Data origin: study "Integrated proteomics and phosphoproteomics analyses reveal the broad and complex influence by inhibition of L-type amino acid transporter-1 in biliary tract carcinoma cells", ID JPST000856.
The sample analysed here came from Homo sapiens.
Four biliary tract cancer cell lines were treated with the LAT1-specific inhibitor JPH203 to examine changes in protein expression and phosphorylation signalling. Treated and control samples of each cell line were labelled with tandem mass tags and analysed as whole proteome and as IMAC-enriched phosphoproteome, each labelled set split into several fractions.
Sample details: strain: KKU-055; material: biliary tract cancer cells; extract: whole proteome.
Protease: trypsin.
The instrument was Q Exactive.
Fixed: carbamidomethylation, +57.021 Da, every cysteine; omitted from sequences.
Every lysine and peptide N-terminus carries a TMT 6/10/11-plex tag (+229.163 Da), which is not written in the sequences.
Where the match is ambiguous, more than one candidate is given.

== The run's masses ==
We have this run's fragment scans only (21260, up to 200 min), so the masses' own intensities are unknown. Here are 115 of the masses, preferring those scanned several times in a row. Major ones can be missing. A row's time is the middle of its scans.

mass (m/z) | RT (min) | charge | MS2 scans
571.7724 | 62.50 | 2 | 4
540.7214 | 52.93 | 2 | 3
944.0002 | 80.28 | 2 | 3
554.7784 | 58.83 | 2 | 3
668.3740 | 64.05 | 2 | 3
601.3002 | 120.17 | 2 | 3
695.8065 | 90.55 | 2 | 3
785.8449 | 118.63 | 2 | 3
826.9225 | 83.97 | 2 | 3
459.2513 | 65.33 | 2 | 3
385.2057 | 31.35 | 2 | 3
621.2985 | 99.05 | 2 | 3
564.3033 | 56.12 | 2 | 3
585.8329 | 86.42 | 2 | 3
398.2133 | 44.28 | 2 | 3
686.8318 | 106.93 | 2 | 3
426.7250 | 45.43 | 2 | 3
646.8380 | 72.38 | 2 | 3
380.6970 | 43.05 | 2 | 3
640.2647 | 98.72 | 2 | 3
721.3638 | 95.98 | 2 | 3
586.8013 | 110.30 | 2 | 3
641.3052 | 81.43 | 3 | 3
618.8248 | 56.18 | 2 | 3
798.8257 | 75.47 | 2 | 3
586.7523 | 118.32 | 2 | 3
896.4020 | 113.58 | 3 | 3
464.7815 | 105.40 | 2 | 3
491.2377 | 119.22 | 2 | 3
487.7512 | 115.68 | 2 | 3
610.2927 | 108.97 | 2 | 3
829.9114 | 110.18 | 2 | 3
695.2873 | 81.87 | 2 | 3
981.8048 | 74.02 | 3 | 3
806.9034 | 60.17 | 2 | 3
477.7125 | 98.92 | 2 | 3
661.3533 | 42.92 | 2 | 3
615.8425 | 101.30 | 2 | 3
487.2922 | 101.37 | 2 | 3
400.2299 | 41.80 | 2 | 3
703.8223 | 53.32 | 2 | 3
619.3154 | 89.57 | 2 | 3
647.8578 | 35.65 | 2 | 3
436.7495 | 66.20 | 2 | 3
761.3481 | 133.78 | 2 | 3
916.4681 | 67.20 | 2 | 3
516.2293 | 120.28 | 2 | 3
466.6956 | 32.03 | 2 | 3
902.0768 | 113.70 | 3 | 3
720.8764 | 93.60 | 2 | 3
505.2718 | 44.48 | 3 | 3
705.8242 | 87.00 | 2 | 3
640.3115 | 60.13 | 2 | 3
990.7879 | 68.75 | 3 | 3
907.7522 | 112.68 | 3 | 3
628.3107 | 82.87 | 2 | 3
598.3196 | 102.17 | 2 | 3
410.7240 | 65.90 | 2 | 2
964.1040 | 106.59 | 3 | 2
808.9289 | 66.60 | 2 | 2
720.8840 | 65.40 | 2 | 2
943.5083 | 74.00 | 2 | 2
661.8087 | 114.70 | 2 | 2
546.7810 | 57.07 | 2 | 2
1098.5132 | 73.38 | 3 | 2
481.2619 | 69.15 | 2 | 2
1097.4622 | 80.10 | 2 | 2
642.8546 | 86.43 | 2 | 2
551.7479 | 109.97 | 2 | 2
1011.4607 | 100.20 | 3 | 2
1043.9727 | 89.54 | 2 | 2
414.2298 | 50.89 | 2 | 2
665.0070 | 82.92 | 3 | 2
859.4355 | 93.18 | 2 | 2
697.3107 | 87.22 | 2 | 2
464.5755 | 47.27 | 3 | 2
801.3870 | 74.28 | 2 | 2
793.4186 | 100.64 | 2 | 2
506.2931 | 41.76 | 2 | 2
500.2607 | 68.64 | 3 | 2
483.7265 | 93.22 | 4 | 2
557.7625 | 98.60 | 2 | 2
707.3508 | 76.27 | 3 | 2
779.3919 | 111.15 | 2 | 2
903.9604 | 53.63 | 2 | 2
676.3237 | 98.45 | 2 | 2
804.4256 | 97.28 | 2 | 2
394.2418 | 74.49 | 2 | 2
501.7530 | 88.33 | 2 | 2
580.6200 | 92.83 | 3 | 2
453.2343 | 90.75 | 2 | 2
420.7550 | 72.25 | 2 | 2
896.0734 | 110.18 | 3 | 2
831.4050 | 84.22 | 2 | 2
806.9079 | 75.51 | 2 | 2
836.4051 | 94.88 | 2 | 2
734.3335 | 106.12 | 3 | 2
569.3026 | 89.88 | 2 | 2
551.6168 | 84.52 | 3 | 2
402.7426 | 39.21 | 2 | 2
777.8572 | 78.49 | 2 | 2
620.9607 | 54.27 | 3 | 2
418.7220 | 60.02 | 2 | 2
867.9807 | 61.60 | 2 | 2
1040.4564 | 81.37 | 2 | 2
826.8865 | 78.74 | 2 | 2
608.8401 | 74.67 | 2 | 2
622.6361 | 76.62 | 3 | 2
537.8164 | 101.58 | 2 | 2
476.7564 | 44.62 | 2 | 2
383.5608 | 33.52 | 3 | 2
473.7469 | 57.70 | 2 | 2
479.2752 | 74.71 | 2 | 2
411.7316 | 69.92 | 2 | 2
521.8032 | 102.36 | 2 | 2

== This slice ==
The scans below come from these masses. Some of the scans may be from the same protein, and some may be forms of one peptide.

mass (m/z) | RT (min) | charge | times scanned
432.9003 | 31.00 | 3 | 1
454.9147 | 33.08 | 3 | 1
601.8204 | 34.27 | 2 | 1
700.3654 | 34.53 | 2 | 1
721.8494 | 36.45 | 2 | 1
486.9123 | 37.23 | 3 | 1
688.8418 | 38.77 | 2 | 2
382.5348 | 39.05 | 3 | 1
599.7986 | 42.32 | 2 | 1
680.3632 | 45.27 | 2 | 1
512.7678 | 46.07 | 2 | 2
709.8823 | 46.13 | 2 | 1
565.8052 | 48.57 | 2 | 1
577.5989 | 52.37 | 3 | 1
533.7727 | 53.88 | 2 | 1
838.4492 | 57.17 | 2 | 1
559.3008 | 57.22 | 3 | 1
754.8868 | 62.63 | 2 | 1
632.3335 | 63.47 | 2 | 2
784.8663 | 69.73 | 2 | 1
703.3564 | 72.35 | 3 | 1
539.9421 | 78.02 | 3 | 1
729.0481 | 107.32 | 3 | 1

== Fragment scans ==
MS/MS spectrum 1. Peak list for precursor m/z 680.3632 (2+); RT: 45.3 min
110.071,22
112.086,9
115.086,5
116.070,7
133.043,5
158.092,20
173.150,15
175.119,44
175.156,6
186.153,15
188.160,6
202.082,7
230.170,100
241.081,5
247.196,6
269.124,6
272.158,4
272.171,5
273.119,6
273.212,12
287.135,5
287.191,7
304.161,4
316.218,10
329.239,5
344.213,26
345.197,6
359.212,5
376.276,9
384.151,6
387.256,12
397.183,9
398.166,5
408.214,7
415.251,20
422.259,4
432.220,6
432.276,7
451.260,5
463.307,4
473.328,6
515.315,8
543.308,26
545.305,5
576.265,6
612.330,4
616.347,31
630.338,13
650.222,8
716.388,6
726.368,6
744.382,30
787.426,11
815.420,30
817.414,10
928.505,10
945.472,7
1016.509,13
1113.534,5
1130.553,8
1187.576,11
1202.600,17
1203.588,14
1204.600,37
Possible identities:
#1 NAQSNALQER - 0.99
Source protein: Cation-independent mannose-6-phosphate receptor (IGF2R, P11717)
Peak identities:
175.119 y1
304.161 y2
432.220 y3
545.305 y4
817.414 y7
945.472 y8
1016.509 y9
344.213 b1
415.251 b2
543.308 b3
630.338 b4
744.382 b5
815.420 b6
928.505 b7
158.092 y1-NH3
287.135 y2-NH3
612.330 b4-H2O
726.368 b5-H2O
316.218 a1
387.256 a2
515.315 a3
716.388 a5
787.426 a6
202.082 int. SN
273.119 int. SNA
112.086 imm. R-NH3
230.170 intact tag

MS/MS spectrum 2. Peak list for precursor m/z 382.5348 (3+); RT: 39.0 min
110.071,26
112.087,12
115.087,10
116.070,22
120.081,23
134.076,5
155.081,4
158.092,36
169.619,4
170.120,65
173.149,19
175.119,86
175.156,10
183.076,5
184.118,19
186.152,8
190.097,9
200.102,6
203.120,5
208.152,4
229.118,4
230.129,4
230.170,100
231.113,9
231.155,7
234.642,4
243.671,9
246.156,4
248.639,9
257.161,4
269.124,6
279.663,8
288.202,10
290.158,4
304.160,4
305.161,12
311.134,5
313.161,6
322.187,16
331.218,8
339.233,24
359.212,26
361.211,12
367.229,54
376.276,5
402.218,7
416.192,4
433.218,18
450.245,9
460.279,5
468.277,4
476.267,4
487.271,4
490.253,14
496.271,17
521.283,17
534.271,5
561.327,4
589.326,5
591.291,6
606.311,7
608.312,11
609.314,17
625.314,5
Possible identities:
#1 HEEAQFR - 0.99
Source protein: Unhealthy ribosome biogenesis protein 2 homolog (URB2, Q14146)
Peak identities:
175.119 y1
322.187 y2
450.245 y3
521.283 y4
367.229 b1
184.118 b1^2
496.271 b2
248.639 b2^2
625.314 b3
313.161 b3^2
158.092 y1-NH3
305.161 y2-NH3
433.218 y3-NH3
339.233 a1
468.277 a2
200.102 int. AQ
110.071 imm. H
112.087 imm. R-NH3
120.081 imm. F
230.170 intact tag

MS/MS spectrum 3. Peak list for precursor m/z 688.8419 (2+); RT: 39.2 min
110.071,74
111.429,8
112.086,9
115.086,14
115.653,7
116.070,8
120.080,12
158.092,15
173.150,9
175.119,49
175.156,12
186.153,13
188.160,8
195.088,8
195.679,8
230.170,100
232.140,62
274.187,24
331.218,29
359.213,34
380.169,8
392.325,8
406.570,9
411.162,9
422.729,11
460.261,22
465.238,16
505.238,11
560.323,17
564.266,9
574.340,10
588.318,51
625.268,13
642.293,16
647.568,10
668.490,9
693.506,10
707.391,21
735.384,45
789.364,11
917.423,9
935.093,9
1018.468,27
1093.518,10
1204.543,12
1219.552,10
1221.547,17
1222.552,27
Possible identities:
#1 ETQFHGSEGR - 0.99
Source protein: Elongator complex protein 1 (ELP1, O95163)
Peak identities:
175.119 y1
232.140 y2
505.238 y5
642.293 y6
789.364 y7
917.423 y8
1018.468 y9
359.213 b1
460.261 b2
588.318 b3
735.384 b4
465.238 b6^2
158.092 y1-NH3
625.268 y6-NH3
564.266 b8-H2O^2
331.218 a1
560.323 a3
707.391 a4
195.088 int. HG
411.162 int. HGSE
110.071 imm. H
112.086 imm. R-NH3
120.080 imm. F
230.170 intact tag

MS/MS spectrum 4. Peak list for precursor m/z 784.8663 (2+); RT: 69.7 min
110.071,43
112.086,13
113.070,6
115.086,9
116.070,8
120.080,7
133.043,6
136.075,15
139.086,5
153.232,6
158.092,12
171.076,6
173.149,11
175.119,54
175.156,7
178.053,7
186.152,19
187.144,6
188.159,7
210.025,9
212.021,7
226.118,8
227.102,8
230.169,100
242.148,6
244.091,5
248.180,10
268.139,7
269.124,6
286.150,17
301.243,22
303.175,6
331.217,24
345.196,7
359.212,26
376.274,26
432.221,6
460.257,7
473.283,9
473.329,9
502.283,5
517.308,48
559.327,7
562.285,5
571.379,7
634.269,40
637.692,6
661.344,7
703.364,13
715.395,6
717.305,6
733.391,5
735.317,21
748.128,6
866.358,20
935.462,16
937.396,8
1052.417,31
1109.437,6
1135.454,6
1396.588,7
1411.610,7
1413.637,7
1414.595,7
Possible identities:
#1 ECDTMADTLQR - 0.99
Source protein: RecQ-like DNA helicase BLM (BLM, P54132)
Peak identities:
175.119 y1
303.175 y2
517.308 y4
935.462 y8
359.212 b1
634.269 b3
735.317 b4
866.358 b5
937.396 b6
1052.417 b7
158.092 y1-NH3
286.150 y2-NH3
717.305 b4-H2O
1135.454 b8-H2O
331.217 a1
242.148 int. LQ
112.086 imm. R-NH3
133.043 imm. C(cam)
230.169 intact tag

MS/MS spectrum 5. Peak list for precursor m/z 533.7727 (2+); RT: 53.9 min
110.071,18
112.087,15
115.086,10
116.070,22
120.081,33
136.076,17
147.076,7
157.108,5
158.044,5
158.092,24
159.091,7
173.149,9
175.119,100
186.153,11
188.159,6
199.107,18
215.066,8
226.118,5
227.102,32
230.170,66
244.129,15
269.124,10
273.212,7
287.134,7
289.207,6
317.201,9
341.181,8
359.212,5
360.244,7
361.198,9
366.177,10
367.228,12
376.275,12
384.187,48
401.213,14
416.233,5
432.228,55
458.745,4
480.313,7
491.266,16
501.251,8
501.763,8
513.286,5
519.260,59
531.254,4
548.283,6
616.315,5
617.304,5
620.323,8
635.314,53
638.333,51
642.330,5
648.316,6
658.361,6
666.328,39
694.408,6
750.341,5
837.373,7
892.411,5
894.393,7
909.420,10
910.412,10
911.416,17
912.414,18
Possible identities:
#1 SDSFPER - 0.99
Source protein: Negative elongation factor E (NELFE, P18615)
Peak identities:
175.119 y1
401.213 y3
548.283 y4
635.314 y5
750.341 y6
317.201 b1
432.228 b2
519.260 b3
666.328 b4
157.108 y1-H2O
158.092 y1-NH3
287.134 y2-NH3
384.187 y3-NH3
531.254 y4-NH3
617.304 y5-H2O
501.251 b3-H2O
648.316 b4-H2O
289.207 a1
491.266 a3
638.333 a4
199.107 int. PE-CO
227.102 int. PE
112.087 imm. R-NH3
120.081 imm. F
230.170 intact tag

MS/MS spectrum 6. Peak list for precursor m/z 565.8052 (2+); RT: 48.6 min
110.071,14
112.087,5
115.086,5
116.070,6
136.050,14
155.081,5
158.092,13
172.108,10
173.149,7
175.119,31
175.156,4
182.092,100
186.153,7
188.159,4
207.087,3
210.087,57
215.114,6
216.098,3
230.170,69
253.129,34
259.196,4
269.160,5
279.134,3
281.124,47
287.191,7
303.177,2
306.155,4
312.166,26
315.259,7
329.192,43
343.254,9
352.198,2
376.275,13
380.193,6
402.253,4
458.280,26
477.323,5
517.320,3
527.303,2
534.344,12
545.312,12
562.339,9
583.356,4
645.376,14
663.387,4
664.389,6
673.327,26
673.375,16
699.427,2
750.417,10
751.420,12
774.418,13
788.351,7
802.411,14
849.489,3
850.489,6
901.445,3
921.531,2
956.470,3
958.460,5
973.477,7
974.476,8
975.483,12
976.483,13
Possible identities:
#1 LDSQEPGR - 0.99
Source protein: Uncharacterized protein CXorf38 (CXorf38, Q8TB03)
Peak identities:
175.119 y1
329.192 y3
673.327 y6
788.351 y7
343.254 b1
458.280 b2
545.312 b3
673.375 b4
802.411 b5
158.092 y1-NH3
215.114 y2-NH3
312.166 y3-NH3
527.303 b3-H2O
315.259 a1
517.320 a3
645.376 a4
774.418 a5
112.087 imm. R-NH3
230.170 intact tag

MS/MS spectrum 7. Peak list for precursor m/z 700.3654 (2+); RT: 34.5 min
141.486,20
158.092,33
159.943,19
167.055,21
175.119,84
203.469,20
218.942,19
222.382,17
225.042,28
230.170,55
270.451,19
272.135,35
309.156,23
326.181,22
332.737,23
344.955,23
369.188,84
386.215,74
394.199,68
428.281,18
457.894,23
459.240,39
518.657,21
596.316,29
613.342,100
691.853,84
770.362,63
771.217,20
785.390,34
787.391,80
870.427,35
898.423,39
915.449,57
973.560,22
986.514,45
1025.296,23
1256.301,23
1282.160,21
Possible identities:
#1 NDRGDQVPNR - 0.99
Source protein: Cell division cycle and apoptosis regulator protein 1 (CCAR1, Q8IX12)
Peak identities:
175.119 y1
386.215 y3
613.342 y5
785.390 y7
459.240 b2
787.391 b5
394.199 b5^2
915.449 b6
158.092 y1-NH3
272.135 y2-NH3
369.188 y3-NH3
596.316 y5-NH3
770.362 b5-NH3
898.423 b6-NH3
691.853 precursor-NH3^2
230.170 intact tag

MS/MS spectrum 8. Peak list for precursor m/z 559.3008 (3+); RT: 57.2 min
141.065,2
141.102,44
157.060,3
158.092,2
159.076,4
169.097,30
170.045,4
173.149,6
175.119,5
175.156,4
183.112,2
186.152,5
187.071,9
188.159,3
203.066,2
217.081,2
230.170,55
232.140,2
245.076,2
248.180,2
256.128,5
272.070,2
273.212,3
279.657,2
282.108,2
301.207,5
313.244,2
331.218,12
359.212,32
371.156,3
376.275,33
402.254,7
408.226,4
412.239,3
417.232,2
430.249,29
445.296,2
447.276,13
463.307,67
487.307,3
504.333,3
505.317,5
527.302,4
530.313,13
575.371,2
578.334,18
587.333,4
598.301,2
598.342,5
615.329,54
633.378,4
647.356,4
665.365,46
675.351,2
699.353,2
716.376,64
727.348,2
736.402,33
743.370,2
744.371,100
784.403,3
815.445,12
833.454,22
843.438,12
Possible identities:
#1 EAQGEVPASDSK - 0.99
Source protein: Sodium-dependent phosphate transport protein 2B (SLC34A2, O95436)
Peak identities:
376.275 y1
463.307 y2
578.334 y3
665.365 y4
736.402 y5
833.454 y6
417.232 y6^2
359.212 b1
430.249 b2
615.329 b4
744.371 b5
843.438 b6
445.296 y2-H2O
647.356 y4-H2O
815.445 y6-H2O
408.226 y6-H2O^2
412.239 b2-H2O
598.301 b4-NH3
727.348 b5-NH3
331.218 a1
402.254 a2
530.313 a3
587.333 a4
716.376 a5
141.065 int. AS-H2O
141.102 int. PA-CO
159.076 int. AS
169.097 int. PA
187.071 int. GE
203.066 int. SD
256.128 int. PAS
371.156 int. PASD
230.170 intact tag

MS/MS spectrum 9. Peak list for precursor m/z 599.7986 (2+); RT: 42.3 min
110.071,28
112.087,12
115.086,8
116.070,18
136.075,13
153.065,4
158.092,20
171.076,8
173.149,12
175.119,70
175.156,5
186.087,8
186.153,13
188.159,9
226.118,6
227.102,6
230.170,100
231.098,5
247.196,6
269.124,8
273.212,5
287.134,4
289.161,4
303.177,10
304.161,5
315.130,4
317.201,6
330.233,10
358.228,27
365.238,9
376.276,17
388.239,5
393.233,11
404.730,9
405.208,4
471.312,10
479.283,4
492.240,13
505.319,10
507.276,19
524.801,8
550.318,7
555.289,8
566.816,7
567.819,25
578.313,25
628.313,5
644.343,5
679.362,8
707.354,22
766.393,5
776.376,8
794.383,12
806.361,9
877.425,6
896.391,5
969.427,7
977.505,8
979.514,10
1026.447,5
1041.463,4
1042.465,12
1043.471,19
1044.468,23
Possible identities:
#1 YNAESTER - 0.99
Source protein: Presenilin-1 (PSEN1, P49768)
Peak identities:
175.119 y1
304.161 y2
405.208 y3
492.240 y4
806.361 y7
393.233 b1
507.276 b2
578.313 b3
707.354 b4
794.383 b5
158.092 y1-NH3
287.134 y2-NH3
776.376 b5-H2O
877.425 b6-H2O
365.238 a1
479.283 a2
550.318 a3
679.362 a4
766.393 a5
315.130 int. NAE
112.087 imm. R-NH3
136.075 imm. Y
230.170 intact tag

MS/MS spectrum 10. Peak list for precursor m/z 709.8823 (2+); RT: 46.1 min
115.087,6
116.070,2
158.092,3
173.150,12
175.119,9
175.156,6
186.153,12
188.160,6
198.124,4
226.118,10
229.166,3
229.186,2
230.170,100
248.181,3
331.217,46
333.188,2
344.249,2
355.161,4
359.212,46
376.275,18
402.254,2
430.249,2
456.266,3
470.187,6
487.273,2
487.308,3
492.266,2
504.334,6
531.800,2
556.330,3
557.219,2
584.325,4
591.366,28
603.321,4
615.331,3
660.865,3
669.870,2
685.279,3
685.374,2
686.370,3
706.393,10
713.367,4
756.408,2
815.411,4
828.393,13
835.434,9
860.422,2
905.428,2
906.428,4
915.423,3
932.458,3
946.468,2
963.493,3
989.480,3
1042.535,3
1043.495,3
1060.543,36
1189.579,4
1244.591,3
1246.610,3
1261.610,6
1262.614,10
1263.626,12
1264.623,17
Possible identities:
#1 EPQEDSQK - 0.99
Source protein: Torsin-1A-interacting protein 2 (TOR1AIP2, Q8NFQ8)
Peak identities:
376.275 y1
504.334 y2
591.366 y3
706.393 y4
835.434 y5
963.493 y6
1060.543 y7
359.212 b1
456.266 b2
584.325 b3
713.367 b4
828.393 b5
915.423 b6
487.308 y2-NH3
946.468 y6-NH3
1042.535 y7-H2O
331.217 a1
556.330 a3
685.374 a4
198.124 int. PQ-CO
226.118 int. PQ
355.161 int. PQE
470.187 int. PQED
557.219 int. PQEDS
685.279 int. PQEDSQ
230.170 intact tag

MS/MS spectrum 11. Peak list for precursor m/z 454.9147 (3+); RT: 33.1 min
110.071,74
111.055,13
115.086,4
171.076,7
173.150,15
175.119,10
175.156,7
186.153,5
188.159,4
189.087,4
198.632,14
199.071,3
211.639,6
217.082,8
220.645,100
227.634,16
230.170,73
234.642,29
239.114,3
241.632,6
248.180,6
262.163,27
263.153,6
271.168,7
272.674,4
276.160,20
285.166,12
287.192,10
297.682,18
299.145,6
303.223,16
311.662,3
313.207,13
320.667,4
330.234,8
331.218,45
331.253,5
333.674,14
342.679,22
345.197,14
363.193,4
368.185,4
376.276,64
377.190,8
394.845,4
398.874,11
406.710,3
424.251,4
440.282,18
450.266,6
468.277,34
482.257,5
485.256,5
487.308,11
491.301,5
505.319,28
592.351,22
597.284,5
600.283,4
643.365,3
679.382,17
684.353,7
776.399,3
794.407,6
Possible identities:
#1 THTDSSEK - 0.99
Source protein: Golgi resident protein GCP60 (ACBD3, Q9H3P7)
Peak identities:
376.276 y1
505.319 y2
592.351 y3
679.382 y4
794.407 y5
331.218 b1
468.277 b2
234.642 b2^2
285.166 b3^2
684.353 b4
342.679 b4^2
487.308 y2-H2O
776.399 y5-H2O
450.266 b2-H2O
276.160 b3-H2O^2
333.674 b4-H2O^2
377.190 b5-H2O^2
303.223 a1
440.282 a2
189.087 int. TD-CO
199.071 int. TD-H2O
217.082 int. TD
239.114 int. HT
110.071 imm. H
230.170 intact tag

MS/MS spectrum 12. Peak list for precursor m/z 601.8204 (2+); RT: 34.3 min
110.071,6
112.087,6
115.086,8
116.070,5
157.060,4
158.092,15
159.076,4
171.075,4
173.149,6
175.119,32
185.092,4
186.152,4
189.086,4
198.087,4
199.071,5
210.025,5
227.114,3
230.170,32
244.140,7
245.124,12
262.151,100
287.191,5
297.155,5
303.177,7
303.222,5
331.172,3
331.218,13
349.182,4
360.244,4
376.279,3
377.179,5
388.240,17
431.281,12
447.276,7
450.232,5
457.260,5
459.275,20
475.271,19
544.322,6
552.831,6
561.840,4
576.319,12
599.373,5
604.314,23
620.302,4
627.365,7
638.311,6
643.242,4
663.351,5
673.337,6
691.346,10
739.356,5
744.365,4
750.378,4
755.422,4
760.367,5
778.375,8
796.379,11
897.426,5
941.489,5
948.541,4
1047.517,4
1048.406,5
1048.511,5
Possible identities:
#1 TGAPAQADSR - 0.99
Source protein: Transcription factor BTF3 (BTF3, P20290)
Peak identities:
175.119 y1
262.151 y2
377.179 y3
744.365 y7
331.218 b1
388.240 b2
459.275 b3
627.365 b5
755.422 b6
941.489 b8
158.092 y1-NH3
244.140 y2-H2O
245.124 y2-NH3
303.222 a1
360.244 a2
431.281 a3
599.373 a5
297.155 int. PAQ
112.087 imm. R-NH3
230.170 intact tag
Apparently also in the isolation window: TGSESSQTGTSTTSSR, charge 3, m/z 601.62; its peaks: y3 349.182, y4 450.232, b3 475.271, b4 604.314, y6 638.311, b5 691.346, y7 739.356, b6 778.375, y8 796.379, y9 897.426

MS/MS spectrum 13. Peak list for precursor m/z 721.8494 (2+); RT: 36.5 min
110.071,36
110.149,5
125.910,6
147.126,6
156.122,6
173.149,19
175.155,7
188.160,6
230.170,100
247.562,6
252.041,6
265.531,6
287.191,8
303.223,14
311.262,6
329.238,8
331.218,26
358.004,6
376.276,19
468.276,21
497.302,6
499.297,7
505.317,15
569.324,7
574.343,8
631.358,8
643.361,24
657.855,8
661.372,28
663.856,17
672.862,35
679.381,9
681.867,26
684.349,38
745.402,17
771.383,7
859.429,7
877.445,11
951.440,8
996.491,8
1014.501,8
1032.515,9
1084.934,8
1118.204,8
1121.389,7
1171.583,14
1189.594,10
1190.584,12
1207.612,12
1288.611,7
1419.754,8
Compared with scan 11, the neutral mass is about 79.96 Da heavier. Recurring here: scan 11's b1, b2, b4, y1 and y2.
Possible identities:
#1 THTDSS[Phospho]EK - 0.98
Source protein: Golgi resident protein GCP60 (ACBD3, Q9H3P7)
Peak identities:
376.276 y1
505.317 y2
331.218 b1
468.276 b2
569.324 b3
684.349 b4
771.383 b5
574.343 y3-H3PO4
661.372 y4-H3PO4
877.445 y6-H3PO4
1014.501 y7-H3PO4
303.223 a1
672.862 precursor-H3PO4^2
110.071 imm. H
230.170 intact tag

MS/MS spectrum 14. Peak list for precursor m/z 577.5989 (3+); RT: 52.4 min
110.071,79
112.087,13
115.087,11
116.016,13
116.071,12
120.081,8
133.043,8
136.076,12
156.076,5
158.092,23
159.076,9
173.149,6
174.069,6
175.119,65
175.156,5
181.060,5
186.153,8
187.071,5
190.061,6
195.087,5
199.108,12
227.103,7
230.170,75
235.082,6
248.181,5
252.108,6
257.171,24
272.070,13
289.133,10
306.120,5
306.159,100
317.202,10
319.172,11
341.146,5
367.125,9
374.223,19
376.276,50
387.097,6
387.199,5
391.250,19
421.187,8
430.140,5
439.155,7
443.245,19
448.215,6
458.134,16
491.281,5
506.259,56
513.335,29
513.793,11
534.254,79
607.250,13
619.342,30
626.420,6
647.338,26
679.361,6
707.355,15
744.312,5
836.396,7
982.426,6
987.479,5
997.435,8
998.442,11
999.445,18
Possible identities:
#1 SGCIPENHGEDMR - 0.99
Source protein: Pseudouridylate synthase 1 homolog (PUS1, Q9Y606)
Peak identities:
175.119 y1
306.159 y2
421.187 y3
607.250 y5
744.312 y6
317.202 b1
374.223 b2
534.254 b3
647.338 b4
987.479 b7
158.092 y1-NH3
289.133 y2-NH3
506.259 a3
619.342 a4
159.076 int. GE-CO
187.071 int. GE
195.087 int. HG
199.108 int. PE-CO
227.103 int. PE
252.108 int. NH
341.146 int. PEN
439.155 int. HGED
110.071 imm. H
112.087 imm. R-NH3
133.043 imm. C(cam)
230.170 intact tag

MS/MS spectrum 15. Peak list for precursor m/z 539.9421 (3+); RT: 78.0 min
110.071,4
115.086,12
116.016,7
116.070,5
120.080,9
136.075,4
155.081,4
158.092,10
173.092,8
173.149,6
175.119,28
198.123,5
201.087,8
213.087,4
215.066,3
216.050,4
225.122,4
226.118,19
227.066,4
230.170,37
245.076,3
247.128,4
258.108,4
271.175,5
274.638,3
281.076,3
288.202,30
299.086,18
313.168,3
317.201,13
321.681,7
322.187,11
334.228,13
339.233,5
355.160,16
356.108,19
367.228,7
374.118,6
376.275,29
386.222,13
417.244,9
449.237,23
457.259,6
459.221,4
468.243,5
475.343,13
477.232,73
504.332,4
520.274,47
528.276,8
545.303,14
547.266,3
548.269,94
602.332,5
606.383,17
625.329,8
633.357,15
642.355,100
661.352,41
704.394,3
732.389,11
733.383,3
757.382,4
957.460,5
Possible identities:
#1 SCALAEDPQELR - 0.99
Source protein: Cell division cycle and apoptosis regulator protein 1 (CCAR1, Q8IX12)
Peak identities:
175.119 y1
288.202 y2
417.244 y3
545.303 y4
642.355 y5
321.681 y5^2
757.382 y6
957.460 y8
317.201 b1
477.232 b2
548.269 b3
661.352 b4
732.389 b5
158.092 y1-NH3
271.175 y2-NH3
528.276 y4-NH3
625.329 y5-NH3
313.168 y5-NH3^2
459.221 b2-H2O
449.237 a2
520.274 a3
633.357 a4
704.394 a5
173.092 int. AE-CO
198.123 int. PQ-CO
201.087 int. AE
213.087 int. DP
226.118 int. PQ
227.066 int. ED-H2O
245.076 int. ED
258.108 int. QE
355.160 int. PQE
468.243 int. PQEL
230.170 intact tag

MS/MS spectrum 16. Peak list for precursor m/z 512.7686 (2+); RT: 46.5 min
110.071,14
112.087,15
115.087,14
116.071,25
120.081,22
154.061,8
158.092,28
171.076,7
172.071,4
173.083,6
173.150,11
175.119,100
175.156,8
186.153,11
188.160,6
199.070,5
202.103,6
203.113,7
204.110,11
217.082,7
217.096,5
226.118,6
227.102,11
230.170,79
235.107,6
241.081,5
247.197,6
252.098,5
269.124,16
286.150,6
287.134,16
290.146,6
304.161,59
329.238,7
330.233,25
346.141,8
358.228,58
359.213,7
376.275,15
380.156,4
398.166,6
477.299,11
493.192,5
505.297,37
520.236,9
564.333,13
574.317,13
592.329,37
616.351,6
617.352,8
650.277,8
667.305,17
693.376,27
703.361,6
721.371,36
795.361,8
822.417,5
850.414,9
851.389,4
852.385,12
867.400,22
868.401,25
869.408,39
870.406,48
Possible identities:
#1 AGFESER - 0.20
#2 AGFSEER - 0.05
The order of two neighbouring residues is in doubt.
Source protein: High affinity 3',5'-cyclic-AMP phosphodiesterase 7A (PDE7A, Q13946), if the peptide is right
Peak identities (top candidate):
175.119 y1
304.161 y2
520.236 y4
667.305 y5
358.228 b2
505.297 b3
721.371 b5
850.414 b6
158.092 y1-NH3
286.150 y2-H2O
287.134 y2-NH3
650.277 y5-NH3
703.361 b5-H2O
330.233 a2
477.299 a3
693.376 a5
822.417 a6
199.070 int. ES-H2O
217.082 int. ES
493.192 int. FESE
112.087 imm. R-NH3
120.081 imm. F
230.170 intact tag

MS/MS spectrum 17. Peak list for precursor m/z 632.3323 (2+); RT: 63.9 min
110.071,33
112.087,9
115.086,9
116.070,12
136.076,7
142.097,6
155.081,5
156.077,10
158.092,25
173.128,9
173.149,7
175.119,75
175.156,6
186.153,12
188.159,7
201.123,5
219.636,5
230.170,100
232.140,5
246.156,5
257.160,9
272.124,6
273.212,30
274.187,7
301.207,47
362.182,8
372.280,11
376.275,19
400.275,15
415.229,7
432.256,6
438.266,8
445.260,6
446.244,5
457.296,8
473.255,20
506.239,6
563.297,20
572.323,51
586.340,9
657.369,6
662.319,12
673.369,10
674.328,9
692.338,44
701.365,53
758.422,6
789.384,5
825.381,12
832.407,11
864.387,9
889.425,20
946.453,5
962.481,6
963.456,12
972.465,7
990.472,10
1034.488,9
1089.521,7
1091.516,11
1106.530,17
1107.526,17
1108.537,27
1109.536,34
Possible identities:
#1 AVGDEMGTVR - 0.99
Source protein: Serine/threonine-protein kinase 4 (STK4, Q13043)
Peak identities:
175.119 y1
274.187 y2
432.256 y4
563.297 y5
692.338 y6
864.387 y8
963.456 y9
301.207 b1
400.275 b2
457.296 b3
572.323 b4
701.365 b5
832.407 b6
889.425 b7
990.472 b8
158.092 y1-NH3
257.160 y2-NH3
415.229 y4-NH3
674.328 y6-H2O
972.465 b8-H2O
273.212 a1
372.280 a2
673.369 a5
962.481 a8
173.128 int. TV-CO
201.123 int. TV
272.124 int. VGD
112.087 imm. R-NH3
230.170 intact tag

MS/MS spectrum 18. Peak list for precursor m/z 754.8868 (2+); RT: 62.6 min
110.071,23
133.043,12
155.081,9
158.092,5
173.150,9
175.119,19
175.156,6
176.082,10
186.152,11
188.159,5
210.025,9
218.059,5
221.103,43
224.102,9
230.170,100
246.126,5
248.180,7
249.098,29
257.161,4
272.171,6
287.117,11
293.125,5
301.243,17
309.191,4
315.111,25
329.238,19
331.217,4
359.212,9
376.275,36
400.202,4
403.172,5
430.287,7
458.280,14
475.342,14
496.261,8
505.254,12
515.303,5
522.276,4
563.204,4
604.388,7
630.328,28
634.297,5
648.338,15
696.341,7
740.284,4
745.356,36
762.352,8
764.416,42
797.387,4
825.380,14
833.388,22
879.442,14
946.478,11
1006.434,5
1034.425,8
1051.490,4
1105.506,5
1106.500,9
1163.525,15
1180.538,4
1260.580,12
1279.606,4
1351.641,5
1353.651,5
Possible identities:
#1 VEGDN[Deamidated]CEVK - 0.99
Source protein: Cation-independent mannose-6-phosphate receptor (IGF2R, P11717)
Peak identities:
376.275 y1
475.342 y2
604.388 y3
764.416 y4
879.442 y5
1051.490 y7
1180.538 y8
329.238 b1
458.280 b2
515.303 b3
630.328 b4
745.356 b5
1034.425 b7
301.243 a1
430.287 a2
1006.434 a7
133.043 imm. C(cam)
230.170 intact tag

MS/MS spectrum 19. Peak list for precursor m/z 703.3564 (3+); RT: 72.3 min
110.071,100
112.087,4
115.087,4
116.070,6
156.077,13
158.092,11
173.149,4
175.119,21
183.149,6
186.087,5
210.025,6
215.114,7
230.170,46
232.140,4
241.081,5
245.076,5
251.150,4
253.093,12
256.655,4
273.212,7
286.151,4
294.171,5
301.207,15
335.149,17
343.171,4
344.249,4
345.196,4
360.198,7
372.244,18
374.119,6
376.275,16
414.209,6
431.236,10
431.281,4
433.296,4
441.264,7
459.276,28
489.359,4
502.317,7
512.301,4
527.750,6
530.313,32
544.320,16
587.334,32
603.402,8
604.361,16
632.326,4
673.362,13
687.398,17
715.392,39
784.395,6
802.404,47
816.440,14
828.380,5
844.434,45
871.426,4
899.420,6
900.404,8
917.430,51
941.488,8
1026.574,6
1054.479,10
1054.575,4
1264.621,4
Possible identities:
#1 AASAGQEPLHN[Deamidated]EELAGAGR - 0.99
Source protein: DDRGK domain-containing protein 1 (DDRGK1, Q96HY6)
Peak identities:
175.119 y1
232.140 y2
360.198 y4
431.236 y5
544.320 y6
673.362 y7
802.404 y8
917.430 y9
527.750 y10^2
1264.621 y12
301.207 b1
372.244 b2
459.276 b3
530.313 b4
587.334 b5
715.392 b6
844.434 b7
941.488 b8
1054.575 b9
158.092 y1-NH3
215.114 y2-NH3
286.151 y3-NH3
343.171 y4-NH3
414.209 y5-NH3
784.395 y8-H2O
899.420 y9-H2O
900.404 y9-NH3
441.264 b3-H2O
512.301 b4-H2O
273.212 a1
344.249 a2
431.281 a3
502.317 a4
687.398 a6
816.440 a7
1026.574 a9
186.087 int. GQ
245.076 int. N[Deamidated]E
251.150 int. LH
253.093 int. HN[Deamidated]
374.119 int. N[Deamidated]EE
110.071 imm. H
112.087 imm. R-NH3
230.170 intact tag

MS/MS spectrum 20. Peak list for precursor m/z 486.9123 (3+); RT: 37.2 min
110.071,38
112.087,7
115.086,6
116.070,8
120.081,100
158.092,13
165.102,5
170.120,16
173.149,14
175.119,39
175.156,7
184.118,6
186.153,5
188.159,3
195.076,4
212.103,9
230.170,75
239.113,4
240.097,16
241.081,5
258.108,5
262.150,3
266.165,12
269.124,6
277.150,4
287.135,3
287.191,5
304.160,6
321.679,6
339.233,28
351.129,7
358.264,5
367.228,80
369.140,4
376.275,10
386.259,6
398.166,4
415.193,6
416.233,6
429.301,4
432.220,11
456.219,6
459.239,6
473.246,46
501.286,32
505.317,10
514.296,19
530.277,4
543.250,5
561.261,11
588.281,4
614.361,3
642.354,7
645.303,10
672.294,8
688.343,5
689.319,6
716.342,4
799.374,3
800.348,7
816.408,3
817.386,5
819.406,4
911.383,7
Possible identities:
#1 HFQQQEQER - 0.99
Source protein: MAP7 domain-containing protein 1 (MAP7D1, Q3KQU3)
Peak identities:
175.119 y1
304.160 y2
432.220 y3
561.261 y4
689.319 y5
367.228 b1
184.118 b1^2
514.296 b2
642.354 b3
321.679 b3^2
158.092 y1-NH3
287.135 y2-NH3
415.193 y3-NH3
543.250 y4-H2O
672.294 y5-NH3
799.374 y6-H2O
800.348 y6-NH3
339.233 a1
614.361 a3
240.097 int. QE-H2O
258.108 int. QE
110.071 imm. H
112.087 imm. R-NH3
120.081 imm. F
230.170 intact tag
Apparently also in the isolation window: NDEGATHEK, charge 3, m/z 486.92; its peaks: y1 376.275, b2 459.239, y2 505.317, b3 588.281, b4 645.303, b5 716.342, b6 817.386

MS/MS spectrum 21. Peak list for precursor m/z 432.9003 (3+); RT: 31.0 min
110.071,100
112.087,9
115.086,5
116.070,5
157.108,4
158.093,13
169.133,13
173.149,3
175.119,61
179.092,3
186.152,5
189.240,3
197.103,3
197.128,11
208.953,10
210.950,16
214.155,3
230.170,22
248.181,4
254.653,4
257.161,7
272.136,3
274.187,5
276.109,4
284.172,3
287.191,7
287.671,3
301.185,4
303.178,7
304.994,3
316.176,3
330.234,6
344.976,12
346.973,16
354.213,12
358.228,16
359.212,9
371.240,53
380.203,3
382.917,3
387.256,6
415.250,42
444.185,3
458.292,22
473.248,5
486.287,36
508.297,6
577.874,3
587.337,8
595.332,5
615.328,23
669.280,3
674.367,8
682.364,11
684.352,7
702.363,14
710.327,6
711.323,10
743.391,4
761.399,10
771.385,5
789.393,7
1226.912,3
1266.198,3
Possible identities:
#1 GAGAESSHPVR - 0.99
Source protein: Cation-independent mannose-6-phosphate receptor (IGF2R, P11717)
Peak identities:
175.119 y1
274.187 y2
371.240 y3
508.297 y4
254.653 y4^2
595.332 y5
682.364 y6
287.191 b1
358.228 b2
415.250 b3
486.287 b4
615.328 b5
702.363 b6
789.393 b7
157.108 y1-H2O
158.093 y1-NH3
257.161 y2-NH3
354.213 y3-NH3
684.352 b6-H2O
771.385 b7-H2O
330.234 a2
387.256 a3
458.292 a4
587.337 a5
674.367 a6
761.399 a7
169.133 int. PV-CO
197.128 int. PV
110.071 imm. H
112.087 imm. R-NH3
230.170 intact tag

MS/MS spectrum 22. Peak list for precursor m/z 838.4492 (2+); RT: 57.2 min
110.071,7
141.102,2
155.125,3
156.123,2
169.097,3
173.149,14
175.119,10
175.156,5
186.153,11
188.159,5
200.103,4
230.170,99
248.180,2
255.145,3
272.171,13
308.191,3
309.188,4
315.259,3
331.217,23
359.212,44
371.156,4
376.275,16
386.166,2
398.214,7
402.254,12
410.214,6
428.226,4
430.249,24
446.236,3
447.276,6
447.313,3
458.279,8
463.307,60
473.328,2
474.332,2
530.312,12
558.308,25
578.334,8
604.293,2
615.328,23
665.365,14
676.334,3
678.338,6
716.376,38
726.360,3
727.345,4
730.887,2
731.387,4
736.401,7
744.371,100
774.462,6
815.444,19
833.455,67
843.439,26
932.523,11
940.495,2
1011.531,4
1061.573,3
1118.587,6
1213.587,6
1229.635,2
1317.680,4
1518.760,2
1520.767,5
The same neutral mass as scan 8, at another charge and at about the same time. The peaks in common include that scan's b5, b6, y1, y2, y3, y4, y5 and y6.
Possible identities:
#1 EAQGEVPASDSK - 0.99
Source protein: Sodium-dependent phosphate transport protein 2B (SLC34A2, O95436)
Peak identities:
376.275 y1
463.307 y2
578.334 y3
665.365 y4
736.401 y5
833.455 y6
932.523 y7
1061.573 y8
1118.587 y9
1317.680 y11
359.212 b1
430.249 b2
558.308 b3
615.328 b4
744.371 b5
843.439 b6
940.495 b7
1011.531 b8
1213.587 b10
815.444 y6-H2O
726.360 b5-H2O
727.345 b5-NH3
331.217 a1
402.254 a2
530.312 a3
716.376 a5
141.102 int. PA-CO
169.097 int. PA
200.103 int. AQ
371.156 int. PASD
386.166 int. AQGE
230.170 intact tag

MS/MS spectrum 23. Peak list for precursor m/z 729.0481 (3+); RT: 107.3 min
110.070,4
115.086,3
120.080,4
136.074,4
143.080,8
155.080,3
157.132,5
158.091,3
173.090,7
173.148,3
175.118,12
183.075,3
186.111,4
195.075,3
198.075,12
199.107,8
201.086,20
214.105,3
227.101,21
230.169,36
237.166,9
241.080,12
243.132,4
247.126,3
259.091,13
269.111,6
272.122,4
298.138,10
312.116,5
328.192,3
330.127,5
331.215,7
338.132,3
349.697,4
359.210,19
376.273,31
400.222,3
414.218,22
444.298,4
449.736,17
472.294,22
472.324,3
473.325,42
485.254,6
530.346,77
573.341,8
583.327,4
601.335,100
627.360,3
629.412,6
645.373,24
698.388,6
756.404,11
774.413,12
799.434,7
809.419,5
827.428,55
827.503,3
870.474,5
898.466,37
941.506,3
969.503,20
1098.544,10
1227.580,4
Possible identities:
#1 ELEPEAAEEALEN[Deamidated]GPK - 0.99
Source protein: Golgi resident protein GCP60 (ACBD3, Q9H3P7)
Peak identities:
376.273 y1
473.325 y2
237.166 y2^2
530.346 y3
645.373 y4
774.413 y5
359.210 b1
472.294 b2
601.335 b3
698.388 b4
827.428 b5
898.466 b6
969.503 b7
1098.544 b8
1227.580 b9
627.360 y4-H2O
756.404 y5-H2O
870.474 y6-NH3
941.506 y7-NH3
583.327 b3-H2O
809.419 b5-H2O
331.215 a1
444.298 a2
573.341 a3
799.434 a5
115.086 int. AA-CO
143.080 int. AA
155.080 int. GP
173.090 int. EA-CO
183.075 int. EA-H2O
199.107 int. EP-CO
201.086 int. EA
227.101 int. EP
241.080 int. EE-H2O
243.132 int. LE
259.091 int. EE
272.122 int. EAA
298.138 int. PEA
312.116 int. AEE-H2O
330.127 int. AEE
230.169 intact tag

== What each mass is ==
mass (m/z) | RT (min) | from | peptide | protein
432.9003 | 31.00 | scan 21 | GAGAESSHPVR | IGF2R
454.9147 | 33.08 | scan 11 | THTDSSEK | ACBD3
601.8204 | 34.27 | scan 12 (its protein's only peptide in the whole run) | TGAPAQADSR | BTF3 (rests on one peptide)
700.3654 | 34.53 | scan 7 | NDRGDQVPNR | CCAR1
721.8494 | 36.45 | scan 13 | THTDSS[Phospho]EK | ACBD3
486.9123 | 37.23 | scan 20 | HFQQQEQER | MAP7D1
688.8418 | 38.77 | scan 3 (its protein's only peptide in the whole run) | ETQFHGSEGR | ELP1 (rests on one peptide)
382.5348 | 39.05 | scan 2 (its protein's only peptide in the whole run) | HEEAQFR | URB2 (rests on one peptide)
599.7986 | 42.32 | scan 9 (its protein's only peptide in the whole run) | YNAESTER | PSEN1 (rests on one peptide)
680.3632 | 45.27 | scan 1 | NAQSNALQER | IGF2R
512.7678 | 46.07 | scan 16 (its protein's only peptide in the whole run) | AGFESER (only a guess) | PDE7A, if the peptide is right (rests on one peptide)
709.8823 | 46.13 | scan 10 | EPQEDSQK | TOR1AIP2
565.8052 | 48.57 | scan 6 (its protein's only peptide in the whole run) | LDSQEPGR | CXorf38 (rests on one peptide)
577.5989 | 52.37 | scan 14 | SGCIPENHGEDMR | PUS1
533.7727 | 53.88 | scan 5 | SDSFPER | NELFE
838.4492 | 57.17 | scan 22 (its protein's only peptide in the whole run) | EAQGEVPASDSK | SLC34A2 (rests on one peptide)
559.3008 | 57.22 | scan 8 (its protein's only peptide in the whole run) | EAQGEVPASDSK | SLC34A2 (rests on one peptide)
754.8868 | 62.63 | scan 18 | VEGDN[Deamidated]CEVK | IGF2R
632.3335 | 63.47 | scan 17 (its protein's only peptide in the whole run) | AVGDEMGTVR | STK4 (rests on one peptide)
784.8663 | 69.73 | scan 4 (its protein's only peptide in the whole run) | ECDTMADTLQR | BLM (rests on one peptide)
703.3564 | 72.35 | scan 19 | AASAGQEPLHN[Deamidated]EELAGAGR | DDRGK1
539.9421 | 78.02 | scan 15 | SCALAEDPQELR | CCAR1
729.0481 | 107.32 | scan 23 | ELEPEAAEEALEN[Deamidated]GPK | ACBD3

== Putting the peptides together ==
- Scans 1, 18 and 21: 3 peptides of Cation-independent mannose-6-phosphate receptor (IGF2R, P11717). These scans cover residues 1222-1230 and 2426-2446 of its 2491 residues.
- Scans 7 and 15: 2 peptides of Cell division cycle and apoptosis regulator protein 1 (CCAR1, Q8IX12). These scans cover residues 305-314 and 464-475 of its 1150 residues.
- Scans 11, 13 and 23: 2 peptides of Golgi resident protein GCP60 (ACBD3, Q9H3P7). These scans cover residues 340-363 of its 528 residues.